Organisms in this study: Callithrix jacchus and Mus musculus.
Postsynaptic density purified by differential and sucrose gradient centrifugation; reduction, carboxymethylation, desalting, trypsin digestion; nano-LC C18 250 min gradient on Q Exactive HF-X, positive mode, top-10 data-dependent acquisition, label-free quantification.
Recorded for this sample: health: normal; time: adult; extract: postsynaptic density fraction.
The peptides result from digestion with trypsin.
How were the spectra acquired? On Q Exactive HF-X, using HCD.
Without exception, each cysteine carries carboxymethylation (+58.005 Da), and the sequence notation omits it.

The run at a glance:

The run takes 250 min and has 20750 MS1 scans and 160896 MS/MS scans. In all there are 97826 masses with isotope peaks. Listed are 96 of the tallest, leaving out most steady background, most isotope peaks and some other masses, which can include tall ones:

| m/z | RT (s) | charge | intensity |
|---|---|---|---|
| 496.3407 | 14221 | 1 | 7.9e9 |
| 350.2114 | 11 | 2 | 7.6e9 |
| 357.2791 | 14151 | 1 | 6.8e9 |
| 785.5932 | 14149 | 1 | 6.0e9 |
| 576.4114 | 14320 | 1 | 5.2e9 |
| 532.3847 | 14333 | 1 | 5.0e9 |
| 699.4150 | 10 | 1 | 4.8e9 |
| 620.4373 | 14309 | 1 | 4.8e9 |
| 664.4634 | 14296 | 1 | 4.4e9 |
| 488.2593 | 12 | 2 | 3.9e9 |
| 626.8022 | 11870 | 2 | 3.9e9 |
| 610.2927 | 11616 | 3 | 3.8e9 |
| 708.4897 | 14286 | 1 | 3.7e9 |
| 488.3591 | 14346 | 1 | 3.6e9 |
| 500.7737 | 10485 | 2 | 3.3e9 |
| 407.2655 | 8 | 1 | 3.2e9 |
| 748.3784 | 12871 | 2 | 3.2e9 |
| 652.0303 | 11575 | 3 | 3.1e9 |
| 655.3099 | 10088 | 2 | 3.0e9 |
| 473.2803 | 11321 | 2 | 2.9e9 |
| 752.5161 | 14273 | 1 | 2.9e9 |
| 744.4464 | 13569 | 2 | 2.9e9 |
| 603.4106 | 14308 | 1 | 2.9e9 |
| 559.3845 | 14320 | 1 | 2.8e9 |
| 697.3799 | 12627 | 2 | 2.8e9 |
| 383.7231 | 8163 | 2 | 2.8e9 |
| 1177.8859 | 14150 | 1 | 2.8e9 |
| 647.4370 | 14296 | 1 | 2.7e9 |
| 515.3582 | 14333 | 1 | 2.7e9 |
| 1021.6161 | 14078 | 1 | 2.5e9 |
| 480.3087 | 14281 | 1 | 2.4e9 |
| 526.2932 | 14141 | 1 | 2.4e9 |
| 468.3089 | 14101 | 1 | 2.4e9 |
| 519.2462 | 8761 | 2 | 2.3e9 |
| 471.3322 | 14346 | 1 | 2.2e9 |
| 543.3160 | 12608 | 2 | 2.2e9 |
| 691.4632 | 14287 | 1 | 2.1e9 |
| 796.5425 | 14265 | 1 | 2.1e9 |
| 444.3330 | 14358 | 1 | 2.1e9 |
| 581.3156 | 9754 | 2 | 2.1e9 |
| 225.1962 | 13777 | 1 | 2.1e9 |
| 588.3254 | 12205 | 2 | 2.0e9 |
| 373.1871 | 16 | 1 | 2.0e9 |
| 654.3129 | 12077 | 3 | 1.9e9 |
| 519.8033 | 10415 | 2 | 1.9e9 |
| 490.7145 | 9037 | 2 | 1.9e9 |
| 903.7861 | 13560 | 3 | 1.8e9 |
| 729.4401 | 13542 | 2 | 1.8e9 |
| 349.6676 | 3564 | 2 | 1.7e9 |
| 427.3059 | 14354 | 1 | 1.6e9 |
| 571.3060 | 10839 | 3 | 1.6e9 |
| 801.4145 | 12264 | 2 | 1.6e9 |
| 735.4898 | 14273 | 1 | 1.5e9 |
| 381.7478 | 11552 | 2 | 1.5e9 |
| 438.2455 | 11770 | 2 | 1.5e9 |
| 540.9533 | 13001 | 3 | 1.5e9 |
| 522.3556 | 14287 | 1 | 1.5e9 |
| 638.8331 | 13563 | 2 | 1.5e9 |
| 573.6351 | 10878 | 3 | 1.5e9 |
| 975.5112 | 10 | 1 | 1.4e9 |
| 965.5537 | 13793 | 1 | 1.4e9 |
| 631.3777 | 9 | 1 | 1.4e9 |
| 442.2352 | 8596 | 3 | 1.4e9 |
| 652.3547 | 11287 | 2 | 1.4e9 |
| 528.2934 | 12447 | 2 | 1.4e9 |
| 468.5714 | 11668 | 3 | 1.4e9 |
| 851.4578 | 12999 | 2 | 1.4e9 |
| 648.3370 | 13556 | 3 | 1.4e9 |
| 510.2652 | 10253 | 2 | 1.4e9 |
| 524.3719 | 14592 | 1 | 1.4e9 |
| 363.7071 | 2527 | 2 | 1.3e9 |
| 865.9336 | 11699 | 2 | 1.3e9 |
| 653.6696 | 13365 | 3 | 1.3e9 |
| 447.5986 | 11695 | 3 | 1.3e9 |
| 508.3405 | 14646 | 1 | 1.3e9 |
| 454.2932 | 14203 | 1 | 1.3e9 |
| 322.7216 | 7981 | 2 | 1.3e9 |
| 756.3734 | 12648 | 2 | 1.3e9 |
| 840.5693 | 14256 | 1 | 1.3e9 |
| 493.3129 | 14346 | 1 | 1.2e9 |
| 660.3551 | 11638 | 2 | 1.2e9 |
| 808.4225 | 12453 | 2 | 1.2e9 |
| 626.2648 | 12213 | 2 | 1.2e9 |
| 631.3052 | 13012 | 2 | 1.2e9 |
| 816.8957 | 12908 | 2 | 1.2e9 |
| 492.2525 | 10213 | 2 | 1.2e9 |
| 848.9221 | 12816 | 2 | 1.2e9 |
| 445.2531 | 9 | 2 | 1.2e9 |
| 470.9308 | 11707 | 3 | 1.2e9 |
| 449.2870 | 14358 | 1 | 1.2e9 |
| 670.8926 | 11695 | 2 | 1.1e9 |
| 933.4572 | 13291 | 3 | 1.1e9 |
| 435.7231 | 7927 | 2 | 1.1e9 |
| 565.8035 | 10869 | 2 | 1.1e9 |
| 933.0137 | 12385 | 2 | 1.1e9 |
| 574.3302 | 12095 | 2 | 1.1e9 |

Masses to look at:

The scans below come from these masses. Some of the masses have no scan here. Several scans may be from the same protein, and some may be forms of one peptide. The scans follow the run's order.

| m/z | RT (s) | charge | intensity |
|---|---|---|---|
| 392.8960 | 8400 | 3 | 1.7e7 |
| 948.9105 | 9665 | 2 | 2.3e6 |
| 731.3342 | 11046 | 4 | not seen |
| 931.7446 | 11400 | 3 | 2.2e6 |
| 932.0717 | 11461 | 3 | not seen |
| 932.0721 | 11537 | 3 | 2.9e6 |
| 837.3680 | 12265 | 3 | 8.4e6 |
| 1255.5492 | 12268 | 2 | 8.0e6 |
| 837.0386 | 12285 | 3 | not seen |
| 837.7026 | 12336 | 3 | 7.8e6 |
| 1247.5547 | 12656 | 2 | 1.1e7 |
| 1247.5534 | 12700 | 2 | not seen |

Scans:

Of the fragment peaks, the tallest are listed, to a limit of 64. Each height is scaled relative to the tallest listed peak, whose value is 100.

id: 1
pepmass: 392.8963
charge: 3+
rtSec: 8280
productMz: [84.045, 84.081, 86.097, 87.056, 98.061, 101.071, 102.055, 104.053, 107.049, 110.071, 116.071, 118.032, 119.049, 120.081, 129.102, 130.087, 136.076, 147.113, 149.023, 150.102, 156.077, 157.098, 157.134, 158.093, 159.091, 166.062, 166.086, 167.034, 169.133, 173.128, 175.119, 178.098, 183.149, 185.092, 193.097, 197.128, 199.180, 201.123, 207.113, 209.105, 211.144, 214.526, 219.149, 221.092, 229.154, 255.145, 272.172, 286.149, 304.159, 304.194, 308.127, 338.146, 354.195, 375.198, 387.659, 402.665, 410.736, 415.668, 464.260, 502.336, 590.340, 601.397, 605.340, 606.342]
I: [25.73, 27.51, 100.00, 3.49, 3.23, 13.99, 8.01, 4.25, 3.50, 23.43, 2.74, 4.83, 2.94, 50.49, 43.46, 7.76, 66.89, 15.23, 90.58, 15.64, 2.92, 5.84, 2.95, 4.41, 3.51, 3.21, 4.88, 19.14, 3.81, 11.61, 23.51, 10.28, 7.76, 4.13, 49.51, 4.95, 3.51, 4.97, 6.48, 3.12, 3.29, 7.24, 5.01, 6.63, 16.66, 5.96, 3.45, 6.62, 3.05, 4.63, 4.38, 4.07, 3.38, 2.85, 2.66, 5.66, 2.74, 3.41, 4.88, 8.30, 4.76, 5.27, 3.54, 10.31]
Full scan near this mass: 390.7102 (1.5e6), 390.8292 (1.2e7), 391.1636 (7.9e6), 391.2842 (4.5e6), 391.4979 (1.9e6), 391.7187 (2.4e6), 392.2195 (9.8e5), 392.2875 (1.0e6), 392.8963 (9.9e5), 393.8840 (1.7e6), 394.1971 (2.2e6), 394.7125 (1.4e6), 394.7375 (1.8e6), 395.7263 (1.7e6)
Matches: {"KLAAGHELQPL": 0.35, "something else": 0.65}
Protein: Gap junction protein (GJA1, A0A5F4W909), if the peptide is right
Identified fragments: 84.05 (imm. E-H2O), 84.08 (imm. K-NH3), 86.10 (imm. L/I), 101.07 (imm. Q), 102.06 (imm. E), 110.07 (imm. H), 211.14 (y2-H2O), 229.15 (y2), 354.20 (b7²⁺), 410.74 (b8²⁺)

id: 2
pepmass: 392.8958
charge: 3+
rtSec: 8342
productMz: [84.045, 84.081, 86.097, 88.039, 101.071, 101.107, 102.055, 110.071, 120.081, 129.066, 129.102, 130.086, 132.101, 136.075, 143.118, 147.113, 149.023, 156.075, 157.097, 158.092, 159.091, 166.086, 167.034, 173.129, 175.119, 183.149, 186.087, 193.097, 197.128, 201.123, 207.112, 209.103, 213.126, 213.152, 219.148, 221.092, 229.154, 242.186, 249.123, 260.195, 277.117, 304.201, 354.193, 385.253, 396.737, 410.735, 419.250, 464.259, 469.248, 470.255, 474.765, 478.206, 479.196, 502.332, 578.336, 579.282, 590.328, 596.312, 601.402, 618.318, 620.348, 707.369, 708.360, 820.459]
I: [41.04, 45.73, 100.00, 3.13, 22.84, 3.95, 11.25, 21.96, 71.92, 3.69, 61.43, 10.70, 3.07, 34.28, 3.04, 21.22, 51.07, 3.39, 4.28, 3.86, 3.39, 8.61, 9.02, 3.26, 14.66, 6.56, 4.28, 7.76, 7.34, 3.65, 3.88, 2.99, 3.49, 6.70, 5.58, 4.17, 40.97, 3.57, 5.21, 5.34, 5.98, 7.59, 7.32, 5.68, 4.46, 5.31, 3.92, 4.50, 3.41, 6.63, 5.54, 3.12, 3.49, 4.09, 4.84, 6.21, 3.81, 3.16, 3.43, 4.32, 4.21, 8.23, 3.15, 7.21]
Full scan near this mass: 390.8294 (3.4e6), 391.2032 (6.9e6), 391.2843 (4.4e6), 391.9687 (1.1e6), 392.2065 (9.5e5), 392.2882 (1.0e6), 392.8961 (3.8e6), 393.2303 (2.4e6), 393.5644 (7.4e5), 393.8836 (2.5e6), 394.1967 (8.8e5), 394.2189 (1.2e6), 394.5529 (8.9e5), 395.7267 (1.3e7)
Matches: {"KLAAGHELQPL": 0.75, "something else": 0.25}
Protein: Gap junction protein (GJA1, A0A5F4W909), if the peptide is right
Identified fragments: 84.05 (imm. E-H2O), 84.08 (imm. K-NH3), 86.10 (imm. L/I), 101.07 (imm. Q), 101.11 (a1), 102.06 (imm. E), 110.07 (imm. H), 132.10 (y1), 229.15 (y2), 242.19 (b2), 354.19 (b7²⁺), 410.74 (b8²⁺), 474.77 (b9²⁺), 578.34 (b6), 707.37 (b7), 820.46 (b8)

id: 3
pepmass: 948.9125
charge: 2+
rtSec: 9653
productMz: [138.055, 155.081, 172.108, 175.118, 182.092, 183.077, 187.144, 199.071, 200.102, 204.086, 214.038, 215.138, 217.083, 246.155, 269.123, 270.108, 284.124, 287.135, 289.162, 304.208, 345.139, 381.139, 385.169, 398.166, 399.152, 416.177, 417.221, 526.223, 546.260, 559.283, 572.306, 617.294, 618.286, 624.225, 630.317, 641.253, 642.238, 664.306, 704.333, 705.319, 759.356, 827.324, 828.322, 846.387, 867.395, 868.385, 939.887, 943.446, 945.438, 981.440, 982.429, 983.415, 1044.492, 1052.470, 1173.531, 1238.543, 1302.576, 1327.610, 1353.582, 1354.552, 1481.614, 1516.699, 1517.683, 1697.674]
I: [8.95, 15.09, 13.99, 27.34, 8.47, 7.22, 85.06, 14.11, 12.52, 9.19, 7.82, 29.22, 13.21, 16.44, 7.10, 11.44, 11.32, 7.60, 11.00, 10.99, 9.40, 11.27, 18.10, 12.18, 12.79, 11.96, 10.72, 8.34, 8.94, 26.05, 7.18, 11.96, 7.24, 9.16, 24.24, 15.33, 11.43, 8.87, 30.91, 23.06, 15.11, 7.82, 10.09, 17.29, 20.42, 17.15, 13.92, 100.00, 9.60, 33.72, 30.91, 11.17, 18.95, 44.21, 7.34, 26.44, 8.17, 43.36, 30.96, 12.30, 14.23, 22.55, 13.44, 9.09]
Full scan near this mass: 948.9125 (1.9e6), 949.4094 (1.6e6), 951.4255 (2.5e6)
Matches: {"QASEQN[Deamidated]WANYSAEQNR": 0.99}
Protein: Gap junction protein (GJA1, A0A5F4W909)
Identified fragments: 172.11 (a2), 175.12 (y1), 182.09 (b2-H2O), 183.08 (b2-NH3), 200.10 (b2), 269.12 (b3-H2O), 270.11 (b3-NH3), 287.14 (b3), 289.16 (y2), 345.14 (internal SEQ), 398.17 (b4-H2O), 399.15 (b4-NH3), 416.18 (b4), 417.22 (y3), 526.22 (b5-H2O), 546.26 (y4), 617.29 (y5), 641.25 (b6-H2O), 642.24 (b6-NH3), 704.33 (y6), 827.32 (b7-H2O), 828.32 (b7-NH3), 867.40 (y7), 981.44 (y8), 1052.47 (y9), 1238.54 (y10), 1353.58 (y11)

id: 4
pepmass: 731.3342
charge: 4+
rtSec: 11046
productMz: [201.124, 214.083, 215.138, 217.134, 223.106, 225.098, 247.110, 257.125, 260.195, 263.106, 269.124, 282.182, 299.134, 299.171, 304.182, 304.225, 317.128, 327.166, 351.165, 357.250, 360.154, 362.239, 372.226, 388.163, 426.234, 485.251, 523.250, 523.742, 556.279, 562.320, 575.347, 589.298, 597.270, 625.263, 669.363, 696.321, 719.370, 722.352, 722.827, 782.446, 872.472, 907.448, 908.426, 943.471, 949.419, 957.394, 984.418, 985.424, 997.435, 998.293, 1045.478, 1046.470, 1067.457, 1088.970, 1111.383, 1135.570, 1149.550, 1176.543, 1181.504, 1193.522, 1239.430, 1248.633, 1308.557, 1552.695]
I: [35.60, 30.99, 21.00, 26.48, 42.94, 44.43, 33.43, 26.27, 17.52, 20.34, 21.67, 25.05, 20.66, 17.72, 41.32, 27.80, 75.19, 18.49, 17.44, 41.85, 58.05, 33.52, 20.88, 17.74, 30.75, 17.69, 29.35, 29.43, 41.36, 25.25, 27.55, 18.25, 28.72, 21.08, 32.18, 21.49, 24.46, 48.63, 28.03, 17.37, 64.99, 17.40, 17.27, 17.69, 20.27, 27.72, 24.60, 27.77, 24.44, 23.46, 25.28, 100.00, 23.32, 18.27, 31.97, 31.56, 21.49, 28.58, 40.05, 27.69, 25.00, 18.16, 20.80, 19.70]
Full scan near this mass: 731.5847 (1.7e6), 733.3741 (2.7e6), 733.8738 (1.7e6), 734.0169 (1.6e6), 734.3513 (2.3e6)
Matches: {"MGQAGSTISNSHAQPFDFPDDNQN[Deamidated]SKK": 0.60, "MGQAGSTISNSHAQPFDFPDDN[Deamidated]QNSKK": 0.25, "something else": 0.15}
The peaks do not settle the modification site.
Protein: Gap junction protein (GJA1, A0A5F4W909)
Identified fragments (first sequence): 257.13 (internal GQA), 317.13 (b3), 360.15 (internal PFD), 362.24 (y3), 388.16 (b4), 523.74 (y9²⁺), 597.27 (y10²⁺), 719.37 (y6), 949.42 (y8), 1045.48 (y18²⁺), 1046.47 (y9), 1088.97 (y19²⁺), 1193.52 (y10), 1308.56 (y11), 1552.70 (y13)

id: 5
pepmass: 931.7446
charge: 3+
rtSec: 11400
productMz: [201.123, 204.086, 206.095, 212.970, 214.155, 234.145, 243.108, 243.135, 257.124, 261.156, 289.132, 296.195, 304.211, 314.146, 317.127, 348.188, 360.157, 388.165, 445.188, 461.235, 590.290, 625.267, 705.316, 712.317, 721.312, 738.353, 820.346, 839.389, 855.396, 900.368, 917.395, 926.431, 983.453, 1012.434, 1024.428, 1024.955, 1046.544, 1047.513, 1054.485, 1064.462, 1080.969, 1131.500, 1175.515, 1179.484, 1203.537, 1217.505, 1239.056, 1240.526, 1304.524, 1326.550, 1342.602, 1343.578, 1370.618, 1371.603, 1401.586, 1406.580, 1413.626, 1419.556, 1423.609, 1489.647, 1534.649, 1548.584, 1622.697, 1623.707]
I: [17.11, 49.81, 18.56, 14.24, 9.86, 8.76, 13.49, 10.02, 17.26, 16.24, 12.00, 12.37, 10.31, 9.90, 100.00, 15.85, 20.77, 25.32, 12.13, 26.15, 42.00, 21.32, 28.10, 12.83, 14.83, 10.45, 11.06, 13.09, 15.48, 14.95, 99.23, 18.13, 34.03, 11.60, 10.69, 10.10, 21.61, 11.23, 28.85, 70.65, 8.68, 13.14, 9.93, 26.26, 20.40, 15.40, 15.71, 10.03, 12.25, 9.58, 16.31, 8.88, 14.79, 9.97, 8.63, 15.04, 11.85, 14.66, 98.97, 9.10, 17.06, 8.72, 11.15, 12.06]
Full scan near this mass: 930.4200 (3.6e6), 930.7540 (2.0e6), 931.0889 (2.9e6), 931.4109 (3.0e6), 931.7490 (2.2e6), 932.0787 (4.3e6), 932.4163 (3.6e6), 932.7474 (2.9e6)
Matches: {"MGQAGSTISNSHAQPFDFPDDNQNSK": 0.99}
Protein: Gap junction protein (GJA1, A0A5F4W909)
Identified fragments: 201.12 (internal IS), 234.15 (y2), 243.11 (internal NQ), 257.12 (internal GQA), 289.13 (a3), 314.15 (internal GQAG), 317.13 (b3), 348.19 (y3), 360.16 (internal PFD), 388.17 (b4), 445.19 (b5), 590.29 (y5), 705.32 (y6), 712.32 (y12²⁺), 820.35 (y7), 900.37 (y8-NH3), 917.40 (y8), 1024.43 (y18²⁺), 1064.46 (y9), 1080.97 (y19²⁺), 1131.50 (y20²⁺), 1179.48 (y10), 1203.54 (y22²⁺), 1239.06 (y23²⁺), 1326.55 (y11), 1370.62 (b14), 1406.58 (y12-NH3), 1423.61 (y12), 1534.65 (y13-NH3), 1622.70 (y14), 1623.71 (y14 13C)

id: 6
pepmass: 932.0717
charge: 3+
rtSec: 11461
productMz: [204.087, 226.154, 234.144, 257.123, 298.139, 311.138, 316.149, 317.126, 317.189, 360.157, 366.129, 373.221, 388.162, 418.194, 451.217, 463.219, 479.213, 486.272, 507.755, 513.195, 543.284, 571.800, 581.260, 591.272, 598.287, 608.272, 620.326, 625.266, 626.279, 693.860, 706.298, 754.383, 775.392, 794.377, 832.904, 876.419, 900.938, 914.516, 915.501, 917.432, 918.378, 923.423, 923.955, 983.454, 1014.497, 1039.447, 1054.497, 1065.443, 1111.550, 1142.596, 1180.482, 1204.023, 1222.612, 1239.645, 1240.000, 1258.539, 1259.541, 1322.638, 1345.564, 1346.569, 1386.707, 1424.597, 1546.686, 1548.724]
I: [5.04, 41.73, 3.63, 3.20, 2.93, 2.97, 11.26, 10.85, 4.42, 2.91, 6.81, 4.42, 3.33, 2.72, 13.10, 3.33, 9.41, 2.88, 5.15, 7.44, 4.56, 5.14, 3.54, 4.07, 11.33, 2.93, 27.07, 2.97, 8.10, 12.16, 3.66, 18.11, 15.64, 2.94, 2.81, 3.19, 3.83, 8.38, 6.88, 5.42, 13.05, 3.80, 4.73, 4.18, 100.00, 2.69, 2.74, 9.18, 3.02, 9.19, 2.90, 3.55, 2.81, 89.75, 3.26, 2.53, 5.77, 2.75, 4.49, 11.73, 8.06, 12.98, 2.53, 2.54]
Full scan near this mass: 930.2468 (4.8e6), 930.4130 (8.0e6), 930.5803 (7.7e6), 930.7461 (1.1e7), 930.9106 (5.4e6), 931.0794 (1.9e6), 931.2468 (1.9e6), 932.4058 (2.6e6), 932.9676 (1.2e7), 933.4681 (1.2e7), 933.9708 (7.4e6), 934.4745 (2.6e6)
Matches: {"MGQAGSTISNSHAQPFDFPDDNQN[Deamidated]SK": 0.40, "MGQAGSTISNSHAQPFDFPDDN[Deamidated]QNSK": 0.40, "something else": 0.20}
The peaks do not settle the modification site.
Protein: Gap junction protein (GJA1, A0A5F4W909)
Identified fragments (first sequence): 234.14 (y2), 317.13 (b3), 388.16 (b4), 591.27 (y5), 706.30 (y6), 918.38 (y8), 1065.44 (y9), 1180.48 (y10), 1204.02 (y22²⁺), 1424.60 (y12)

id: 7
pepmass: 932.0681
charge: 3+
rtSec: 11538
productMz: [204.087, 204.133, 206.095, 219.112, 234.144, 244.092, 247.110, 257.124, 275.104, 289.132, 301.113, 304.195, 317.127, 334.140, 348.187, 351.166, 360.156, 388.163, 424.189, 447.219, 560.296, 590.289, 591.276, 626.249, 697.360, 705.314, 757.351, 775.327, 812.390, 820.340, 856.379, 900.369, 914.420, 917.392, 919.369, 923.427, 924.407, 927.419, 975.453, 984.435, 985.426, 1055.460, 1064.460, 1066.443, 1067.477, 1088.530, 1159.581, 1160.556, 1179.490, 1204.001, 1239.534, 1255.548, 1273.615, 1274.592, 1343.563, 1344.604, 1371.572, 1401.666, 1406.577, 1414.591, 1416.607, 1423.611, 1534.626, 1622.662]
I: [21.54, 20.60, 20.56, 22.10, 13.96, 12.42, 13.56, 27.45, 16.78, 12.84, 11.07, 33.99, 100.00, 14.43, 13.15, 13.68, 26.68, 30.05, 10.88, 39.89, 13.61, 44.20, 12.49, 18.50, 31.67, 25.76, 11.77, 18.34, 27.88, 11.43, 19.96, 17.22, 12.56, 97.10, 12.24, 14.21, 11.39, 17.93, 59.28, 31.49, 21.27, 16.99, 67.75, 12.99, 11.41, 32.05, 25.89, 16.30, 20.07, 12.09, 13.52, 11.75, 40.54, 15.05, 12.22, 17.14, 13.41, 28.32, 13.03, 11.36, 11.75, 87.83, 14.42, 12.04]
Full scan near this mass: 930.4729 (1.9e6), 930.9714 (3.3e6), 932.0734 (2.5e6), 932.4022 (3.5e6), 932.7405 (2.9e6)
Against scan 5, the neutral mass is about 0.97 Da heavier. The peaks in common include scan 5's y3, y5, y6, y7, y8, y9, y10 and y12. Moved by the same mass, divided by the ion's charge: that scan's y23²⁺ to 1239.53.
Matches: {"MGQAGSTISN[Deamidated]SHAQPFDFPDDNQNSK": 0.75, "MGQAGSTISNSHAQ[Deamidated]PFDFPDDNQNSK": 0.15, "something else": 0.10}
The peaks do not settle the modification site.
Protein: Gap junction protein (GJA1, A0A5F4W909)
Identified fragments (first sequence): 234.14 (y2), 257.12 (internal GQA), 289.13 (a3), 317.13 (b3), 348.19 (y3), 360.16 (internal PFD), 388.16 (b4), 424.19 (internal SHAQ), 590.29 (y5), 705.31 (y6), 820.34 (y7), 900.37 (y8-NH3), 917.39 (y8), 1064.46 (y9), 1179.49 (y10), 1239.53 (y23²⁺), 1406.58 (y12-NH3), 1423.61 (y12), 1534.63 (y13-NH3)

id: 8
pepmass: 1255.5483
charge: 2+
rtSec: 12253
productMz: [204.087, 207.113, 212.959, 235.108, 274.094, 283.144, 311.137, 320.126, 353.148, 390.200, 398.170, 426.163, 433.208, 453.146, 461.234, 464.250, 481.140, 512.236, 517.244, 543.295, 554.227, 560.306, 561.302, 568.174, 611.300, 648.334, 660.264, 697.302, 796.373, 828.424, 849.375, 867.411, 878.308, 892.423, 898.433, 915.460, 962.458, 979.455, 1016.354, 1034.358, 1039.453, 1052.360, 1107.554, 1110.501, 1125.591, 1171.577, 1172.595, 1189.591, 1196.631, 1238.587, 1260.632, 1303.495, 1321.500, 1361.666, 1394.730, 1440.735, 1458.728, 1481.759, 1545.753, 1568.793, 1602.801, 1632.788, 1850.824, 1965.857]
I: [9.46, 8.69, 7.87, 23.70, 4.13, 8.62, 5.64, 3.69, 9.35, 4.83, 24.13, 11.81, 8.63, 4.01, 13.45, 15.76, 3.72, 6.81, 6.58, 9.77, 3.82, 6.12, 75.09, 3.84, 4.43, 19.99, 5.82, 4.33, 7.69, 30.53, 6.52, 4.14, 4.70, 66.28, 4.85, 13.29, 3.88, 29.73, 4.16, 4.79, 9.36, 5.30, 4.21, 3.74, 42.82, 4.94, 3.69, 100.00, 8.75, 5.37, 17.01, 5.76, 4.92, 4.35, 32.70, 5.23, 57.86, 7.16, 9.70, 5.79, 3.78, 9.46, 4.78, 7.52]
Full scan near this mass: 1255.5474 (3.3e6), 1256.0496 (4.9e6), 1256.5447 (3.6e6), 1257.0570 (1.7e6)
Matches: {"YAYFN[Deamidated]GCSSPTAPLSPM[Oxidation]SPPGYK": 0.98}
Protein: Gap junction protein (GJA1, A0A5F4W909)
Identified fragments: 207.11 (a2), 235.11 (b2), 283.14 (internal YF-CO), 311.14 (internal YF), 320.13 (internal FN[Deamidated]G), 398.17 (b3), 426.16 (internal YFN[Deamidated]), 464.25 (y4), 481.14 (internal FN[Deamidated]GC), 561.30 (y5), 648.33 (y6), 660.26 (b5), 828.42 (y8-CH4SO), 878.31 (b7), 892.42 (y8), 915.46 (y9-CH4SO), 979.46 (y9), 1034.36 (b9-H2O), 1052.36 (b9), 1125.59 (y11-CH4SO), 1171.58 (y11-H2O), 1189.59 (y11), 1196.63 (y12-CH4SO), 1260.63 (y12), 1303.50 (b12-H2O), 1321.50 (b12), 1361.67 (y13), 1394.73 (y14-CH4SO), 1458.73 (y14), 1481.76 (y15-CH4SO), 1545.75 (y15), 1568.79 (y16-CH4SO), 1632.79 (y16), 1850.82 (y18), 1965.86 (y19)

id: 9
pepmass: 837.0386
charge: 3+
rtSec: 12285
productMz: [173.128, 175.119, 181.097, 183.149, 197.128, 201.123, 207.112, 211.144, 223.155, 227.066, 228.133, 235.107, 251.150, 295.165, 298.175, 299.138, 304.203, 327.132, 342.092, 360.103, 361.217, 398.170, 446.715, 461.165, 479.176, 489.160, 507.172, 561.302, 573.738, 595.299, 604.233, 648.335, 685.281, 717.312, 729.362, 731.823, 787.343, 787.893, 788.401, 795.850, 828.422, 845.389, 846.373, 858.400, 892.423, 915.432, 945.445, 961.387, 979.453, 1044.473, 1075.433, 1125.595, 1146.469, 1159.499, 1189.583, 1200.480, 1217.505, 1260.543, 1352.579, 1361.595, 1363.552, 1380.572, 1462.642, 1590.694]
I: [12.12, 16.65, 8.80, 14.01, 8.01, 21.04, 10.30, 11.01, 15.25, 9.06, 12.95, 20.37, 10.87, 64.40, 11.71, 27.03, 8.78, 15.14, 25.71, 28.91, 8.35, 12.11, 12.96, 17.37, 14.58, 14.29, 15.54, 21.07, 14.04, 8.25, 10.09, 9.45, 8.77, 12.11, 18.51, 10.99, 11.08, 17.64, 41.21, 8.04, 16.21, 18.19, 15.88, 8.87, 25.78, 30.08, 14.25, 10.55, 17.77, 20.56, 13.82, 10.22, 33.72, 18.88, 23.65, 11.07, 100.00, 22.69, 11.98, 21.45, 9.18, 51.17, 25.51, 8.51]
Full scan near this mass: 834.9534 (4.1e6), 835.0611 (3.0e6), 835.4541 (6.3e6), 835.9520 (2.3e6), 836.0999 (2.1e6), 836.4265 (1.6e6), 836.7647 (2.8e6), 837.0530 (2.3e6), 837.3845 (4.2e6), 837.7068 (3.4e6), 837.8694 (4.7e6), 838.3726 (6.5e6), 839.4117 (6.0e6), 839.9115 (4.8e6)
Relative to scan 8, this peptide measures about 0.99 Da lighter. The peaks in common include that scan's b2, b3, y5, y6, y8, y9 and y11.
Matches: {"YAYFNGCSSPTAPLSPM[Oxidation]SPPGYK": 0.90}
Protein: Gap junction protein (GJA1, A0A5F4W909)
Identified fragments: 207.11 (a2), 235.11 (b2), 398.17 (b3), 446.72 (y8²⁺), 561.30 (y5), 595.30 (y11²⁺), 648.34 (y6), 828.42 (y8-CH4SO), 892.42 (y8), 979.45 (y9), 1125.60 (y11-CH4SO), 1189.58 (y11)

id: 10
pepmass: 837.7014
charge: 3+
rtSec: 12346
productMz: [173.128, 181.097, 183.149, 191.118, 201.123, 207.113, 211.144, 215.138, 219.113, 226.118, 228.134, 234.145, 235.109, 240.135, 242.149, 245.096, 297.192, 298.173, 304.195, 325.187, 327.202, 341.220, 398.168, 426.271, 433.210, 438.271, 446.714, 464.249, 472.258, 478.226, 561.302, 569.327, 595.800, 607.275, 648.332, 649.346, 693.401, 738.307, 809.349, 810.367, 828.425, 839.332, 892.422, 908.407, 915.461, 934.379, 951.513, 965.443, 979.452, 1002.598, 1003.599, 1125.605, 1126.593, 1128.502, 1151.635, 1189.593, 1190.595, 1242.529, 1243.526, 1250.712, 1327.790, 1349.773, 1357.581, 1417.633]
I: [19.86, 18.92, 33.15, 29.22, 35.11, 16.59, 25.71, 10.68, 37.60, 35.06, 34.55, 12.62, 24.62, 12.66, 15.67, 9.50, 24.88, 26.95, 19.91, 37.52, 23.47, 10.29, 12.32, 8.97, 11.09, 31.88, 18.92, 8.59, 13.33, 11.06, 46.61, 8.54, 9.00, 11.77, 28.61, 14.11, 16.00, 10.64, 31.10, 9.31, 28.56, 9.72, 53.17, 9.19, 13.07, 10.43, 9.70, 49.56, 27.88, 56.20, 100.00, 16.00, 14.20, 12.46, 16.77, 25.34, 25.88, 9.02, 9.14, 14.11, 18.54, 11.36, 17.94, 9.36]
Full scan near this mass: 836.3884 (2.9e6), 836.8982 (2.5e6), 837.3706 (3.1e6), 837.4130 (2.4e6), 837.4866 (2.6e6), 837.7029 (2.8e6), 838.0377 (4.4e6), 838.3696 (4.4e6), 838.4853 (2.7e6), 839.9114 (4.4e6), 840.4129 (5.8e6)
Matches: {"YAYFN[Deamidated]GCSSPTAPLSPM[Oxidation]SPPGYK via the M+1 peak": 0.85, "something else": 0.15}
Protein: Gap junction protein (GJA1, A0A5F4W909)
Identified fragments: 207.11 (a2), 235.11 (b2), 398.17 (b3), 446.71 (y8²⁺), 464.25 (y4), 561.30 (y5), 648.33 (y6), 828.43 (y8-CH4SO), 892.42 (y8), 979.45 (y9), 1189.59 (y11), 1190.60 (y11 13C)

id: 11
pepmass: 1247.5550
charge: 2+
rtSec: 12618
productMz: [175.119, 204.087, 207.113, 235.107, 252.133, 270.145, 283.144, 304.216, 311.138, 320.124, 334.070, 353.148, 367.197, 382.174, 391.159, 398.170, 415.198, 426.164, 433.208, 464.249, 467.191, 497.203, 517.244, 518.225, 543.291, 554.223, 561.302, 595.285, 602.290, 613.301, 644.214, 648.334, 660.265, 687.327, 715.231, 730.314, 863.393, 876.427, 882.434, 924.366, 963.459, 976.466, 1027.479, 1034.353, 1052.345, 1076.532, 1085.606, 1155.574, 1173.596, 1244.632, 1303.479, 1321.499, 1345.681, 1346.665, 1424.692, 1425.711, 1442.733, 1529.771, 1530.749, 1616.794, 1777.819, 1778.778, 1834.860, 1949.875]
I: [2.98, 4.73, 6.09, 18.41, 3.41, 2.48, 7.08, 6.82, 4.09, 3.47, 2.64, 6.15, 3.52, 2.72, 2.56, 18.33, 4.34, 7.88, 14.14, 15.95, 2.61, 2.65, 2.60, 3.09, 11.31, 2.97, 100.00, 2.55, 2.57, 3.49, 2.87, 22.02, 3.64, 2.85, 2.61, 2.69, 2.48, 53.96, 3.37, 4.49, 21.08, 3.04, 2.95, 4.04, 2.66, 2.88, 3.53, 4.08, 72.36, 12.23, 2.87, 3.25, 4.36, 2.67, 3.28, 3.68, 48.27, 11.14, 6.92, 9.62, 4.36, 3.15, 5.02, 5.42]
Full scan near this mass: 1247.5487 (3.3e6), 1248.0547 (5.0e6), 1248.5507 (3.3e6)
Against scan 8, this peptide measures about 15.99 Da lighter. Recurring here: scan 8's b2, b3, b5, b12, y4, y5 and y6. Moved by the same mass: scan 8's y8 to 876.43, y9 to 963.46, y11 to 1173.60, y12 to 1244.63, y13 to 1345.68.
Matches: {"YAYFN[Deamidated]GCSSPTAPLSPMSPPGYK": 0.90}
Protein: Gap junction protein (GJA1, A0A5F4W909)
Identified fragments: 207.11 (a2), 235.11 (b2), 252.13 (internal PPG), 270.15 (internal PTA), 283.14 (internal YF-CO), 311.14 (internal YF), 320.12 (internal FN[Deamidated]G), 334.07 (internal N[Deamidated]GC), 367.20 (y3), 382.17 (internal AYF), 398.17 (b3), 415.20 (internal PPGY), 426.16 (internal YFN[Deamidated]), 464.25 (y4), 497.20 (internal AYFN[Deamidated]), 561.30 (y5), 613.30 (internal PLSPMS), 648.33 (y6), 660.27 (b5), 876.43 (y8), 963.46 (y9), 1034.35 (b9-H2O), 1173.60 (y11), 1244.63 (y12), 1321.50 (b12), 1345.68 (y13), 1425.71 (y14-NH3), 1442.73 (y14), 1529.77 (y15), 1616.79 (y16), 1777.82 (y17), 1949.88 (y19)

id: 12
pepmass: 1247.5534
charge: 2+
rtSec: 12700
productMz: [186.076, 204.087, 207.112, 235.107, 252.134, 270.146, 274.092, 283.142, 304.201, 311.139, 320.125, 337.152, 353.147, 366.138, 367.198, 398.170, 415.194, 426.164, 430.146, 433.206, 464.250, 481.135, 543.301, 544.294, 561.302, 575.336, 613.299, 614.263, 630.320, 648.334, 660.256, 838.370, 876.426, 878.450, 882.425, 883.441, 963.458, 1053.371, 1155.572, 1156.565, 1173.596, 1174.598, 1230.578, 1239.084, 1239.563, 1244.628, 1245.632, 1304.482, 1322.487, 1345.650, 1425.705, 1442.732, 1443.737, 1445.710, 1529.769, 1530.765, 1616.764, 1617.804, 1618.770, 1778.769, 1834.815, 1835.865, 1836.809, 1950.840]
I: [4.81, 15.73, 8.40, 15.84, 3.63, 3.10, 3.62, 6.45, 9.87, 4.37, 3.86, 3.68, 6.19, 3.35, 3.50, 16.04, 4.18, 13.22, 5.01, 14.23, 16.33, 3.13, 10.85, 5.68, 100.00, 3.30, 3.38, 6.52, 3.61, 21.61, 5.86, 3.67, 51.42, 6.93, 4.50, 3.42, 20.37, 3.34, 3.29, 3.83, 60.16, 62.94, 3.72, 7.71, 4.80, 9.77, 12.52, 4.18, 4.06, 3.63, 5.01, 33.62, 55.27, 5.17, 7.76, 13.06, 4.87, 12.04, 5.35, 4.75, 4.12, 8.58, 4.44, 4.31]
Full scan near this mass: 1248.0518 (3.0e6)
The same precursor as scan 11. Recurring here: that scan's y5, y6, y8, y9, y11, y12, y14 and y15.
Matches: {"YAYFN[Deamidated]GCSSPTAPLSPMSPPGYK": 0.95}
Protein: Gap junction protein (GJA1, A0A5F4W909)
Identified fragments: 207.11 (a2), 235.11 (b2), 252.13 (internal PPG), 270.15 (internal PTA), 283.14 (internal YF-CO), 311.14 (internal YF), 320.13 (internal FN[Deamidated]G), 367.20 (y3), 398.17 (b3), 415.19 (internal PPGY), 426.16 (internal YFN[Deamidated]), 464.25 (y4), 481.14 (internal FN[Deamidated]GC), 561.30 (y5), 613.30 (internal PLSPMS), 630.32 (y6-H2O), 648.33 (y6), 876.43 (y8), 963.46 (y9), 1155.57 (y11-H2O), 1156.57 (y11-NH3), 1173.60 (y11), 1174.60 (y11 13C), 1244.63 (y12), 1245.63 (y12 13C), 1304.48 (b12-NH3), 1425.71 (y14-NH3), 1442.73 (y14), 1443.74 (y14 13C), 1529.77 (y15), 1530.77 (y15 13C), 1834.82 (y18)

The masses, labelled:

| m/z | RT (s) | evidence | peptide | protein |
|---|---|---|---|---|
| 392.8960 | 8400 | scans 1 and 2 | KLAAGHELQPL (uncertain) | GJA1, if the peptide is right |
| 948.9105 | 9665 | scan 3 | QASEQN[Deamidated]WANYSAEQNR | GJA1 |
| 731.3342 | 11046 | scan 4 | MGQAGSTISNSHAQPFDFPDDNQN[Deamidated]SKK (site uncertain) | GJA1 |
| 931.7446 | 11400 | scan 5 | MGQAGSTISNSHAQPFDFPDDNQNSK | GJA1 |
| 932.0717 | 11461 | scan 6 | MGQAGSTISNSHAQPFDFPDDNQN[Deamidated]SK (site uncertain) | GJA1 |
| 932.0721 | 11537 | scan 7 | MGQAGSTISN[Deamidated]SHAQPFDFPDDNQNSK (site uncertain) | GJA1 |
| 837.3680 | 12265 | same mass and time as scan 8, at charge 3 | YAYFN[Deamidated]GCSSPTAPLSPM[Oxidation]SPPGYK | GJA1 |
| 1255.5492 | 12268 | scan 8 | YAYFN[Deamidated]GCSSPTAPLSPM[Oxidation]SPPGYK | GJA1 |
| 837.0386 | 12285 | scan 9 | YAYFNGCSSPTAPLSPM[Oxidation]SPPGYK | GJA1 |
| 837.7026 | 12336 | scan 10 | YAYFN[Deamidated]GCSSPTAPLSPM[Oxidation]SPPGYK via the M+1 peak | GJA1 |
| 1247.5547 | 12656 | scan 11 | YAYFN[Deamidated]GCSSPTAPLSPMSPPGYK | GJA1 |
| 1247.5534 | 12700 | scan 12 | YAYFN[Deamidated]GCSSPTAPLSPMSPPGYK | GJA1 |

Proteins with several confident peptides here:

- Scans 3, 4, 5, 6, 7, 8, 9, 10, 11 and 12: 4 peptides of Gap junction protein (GJA1, A0A5F4W909). These scans cover residues 278-300 and 317-359 of its 395 residues. Scans 1 and 2 may belong here too.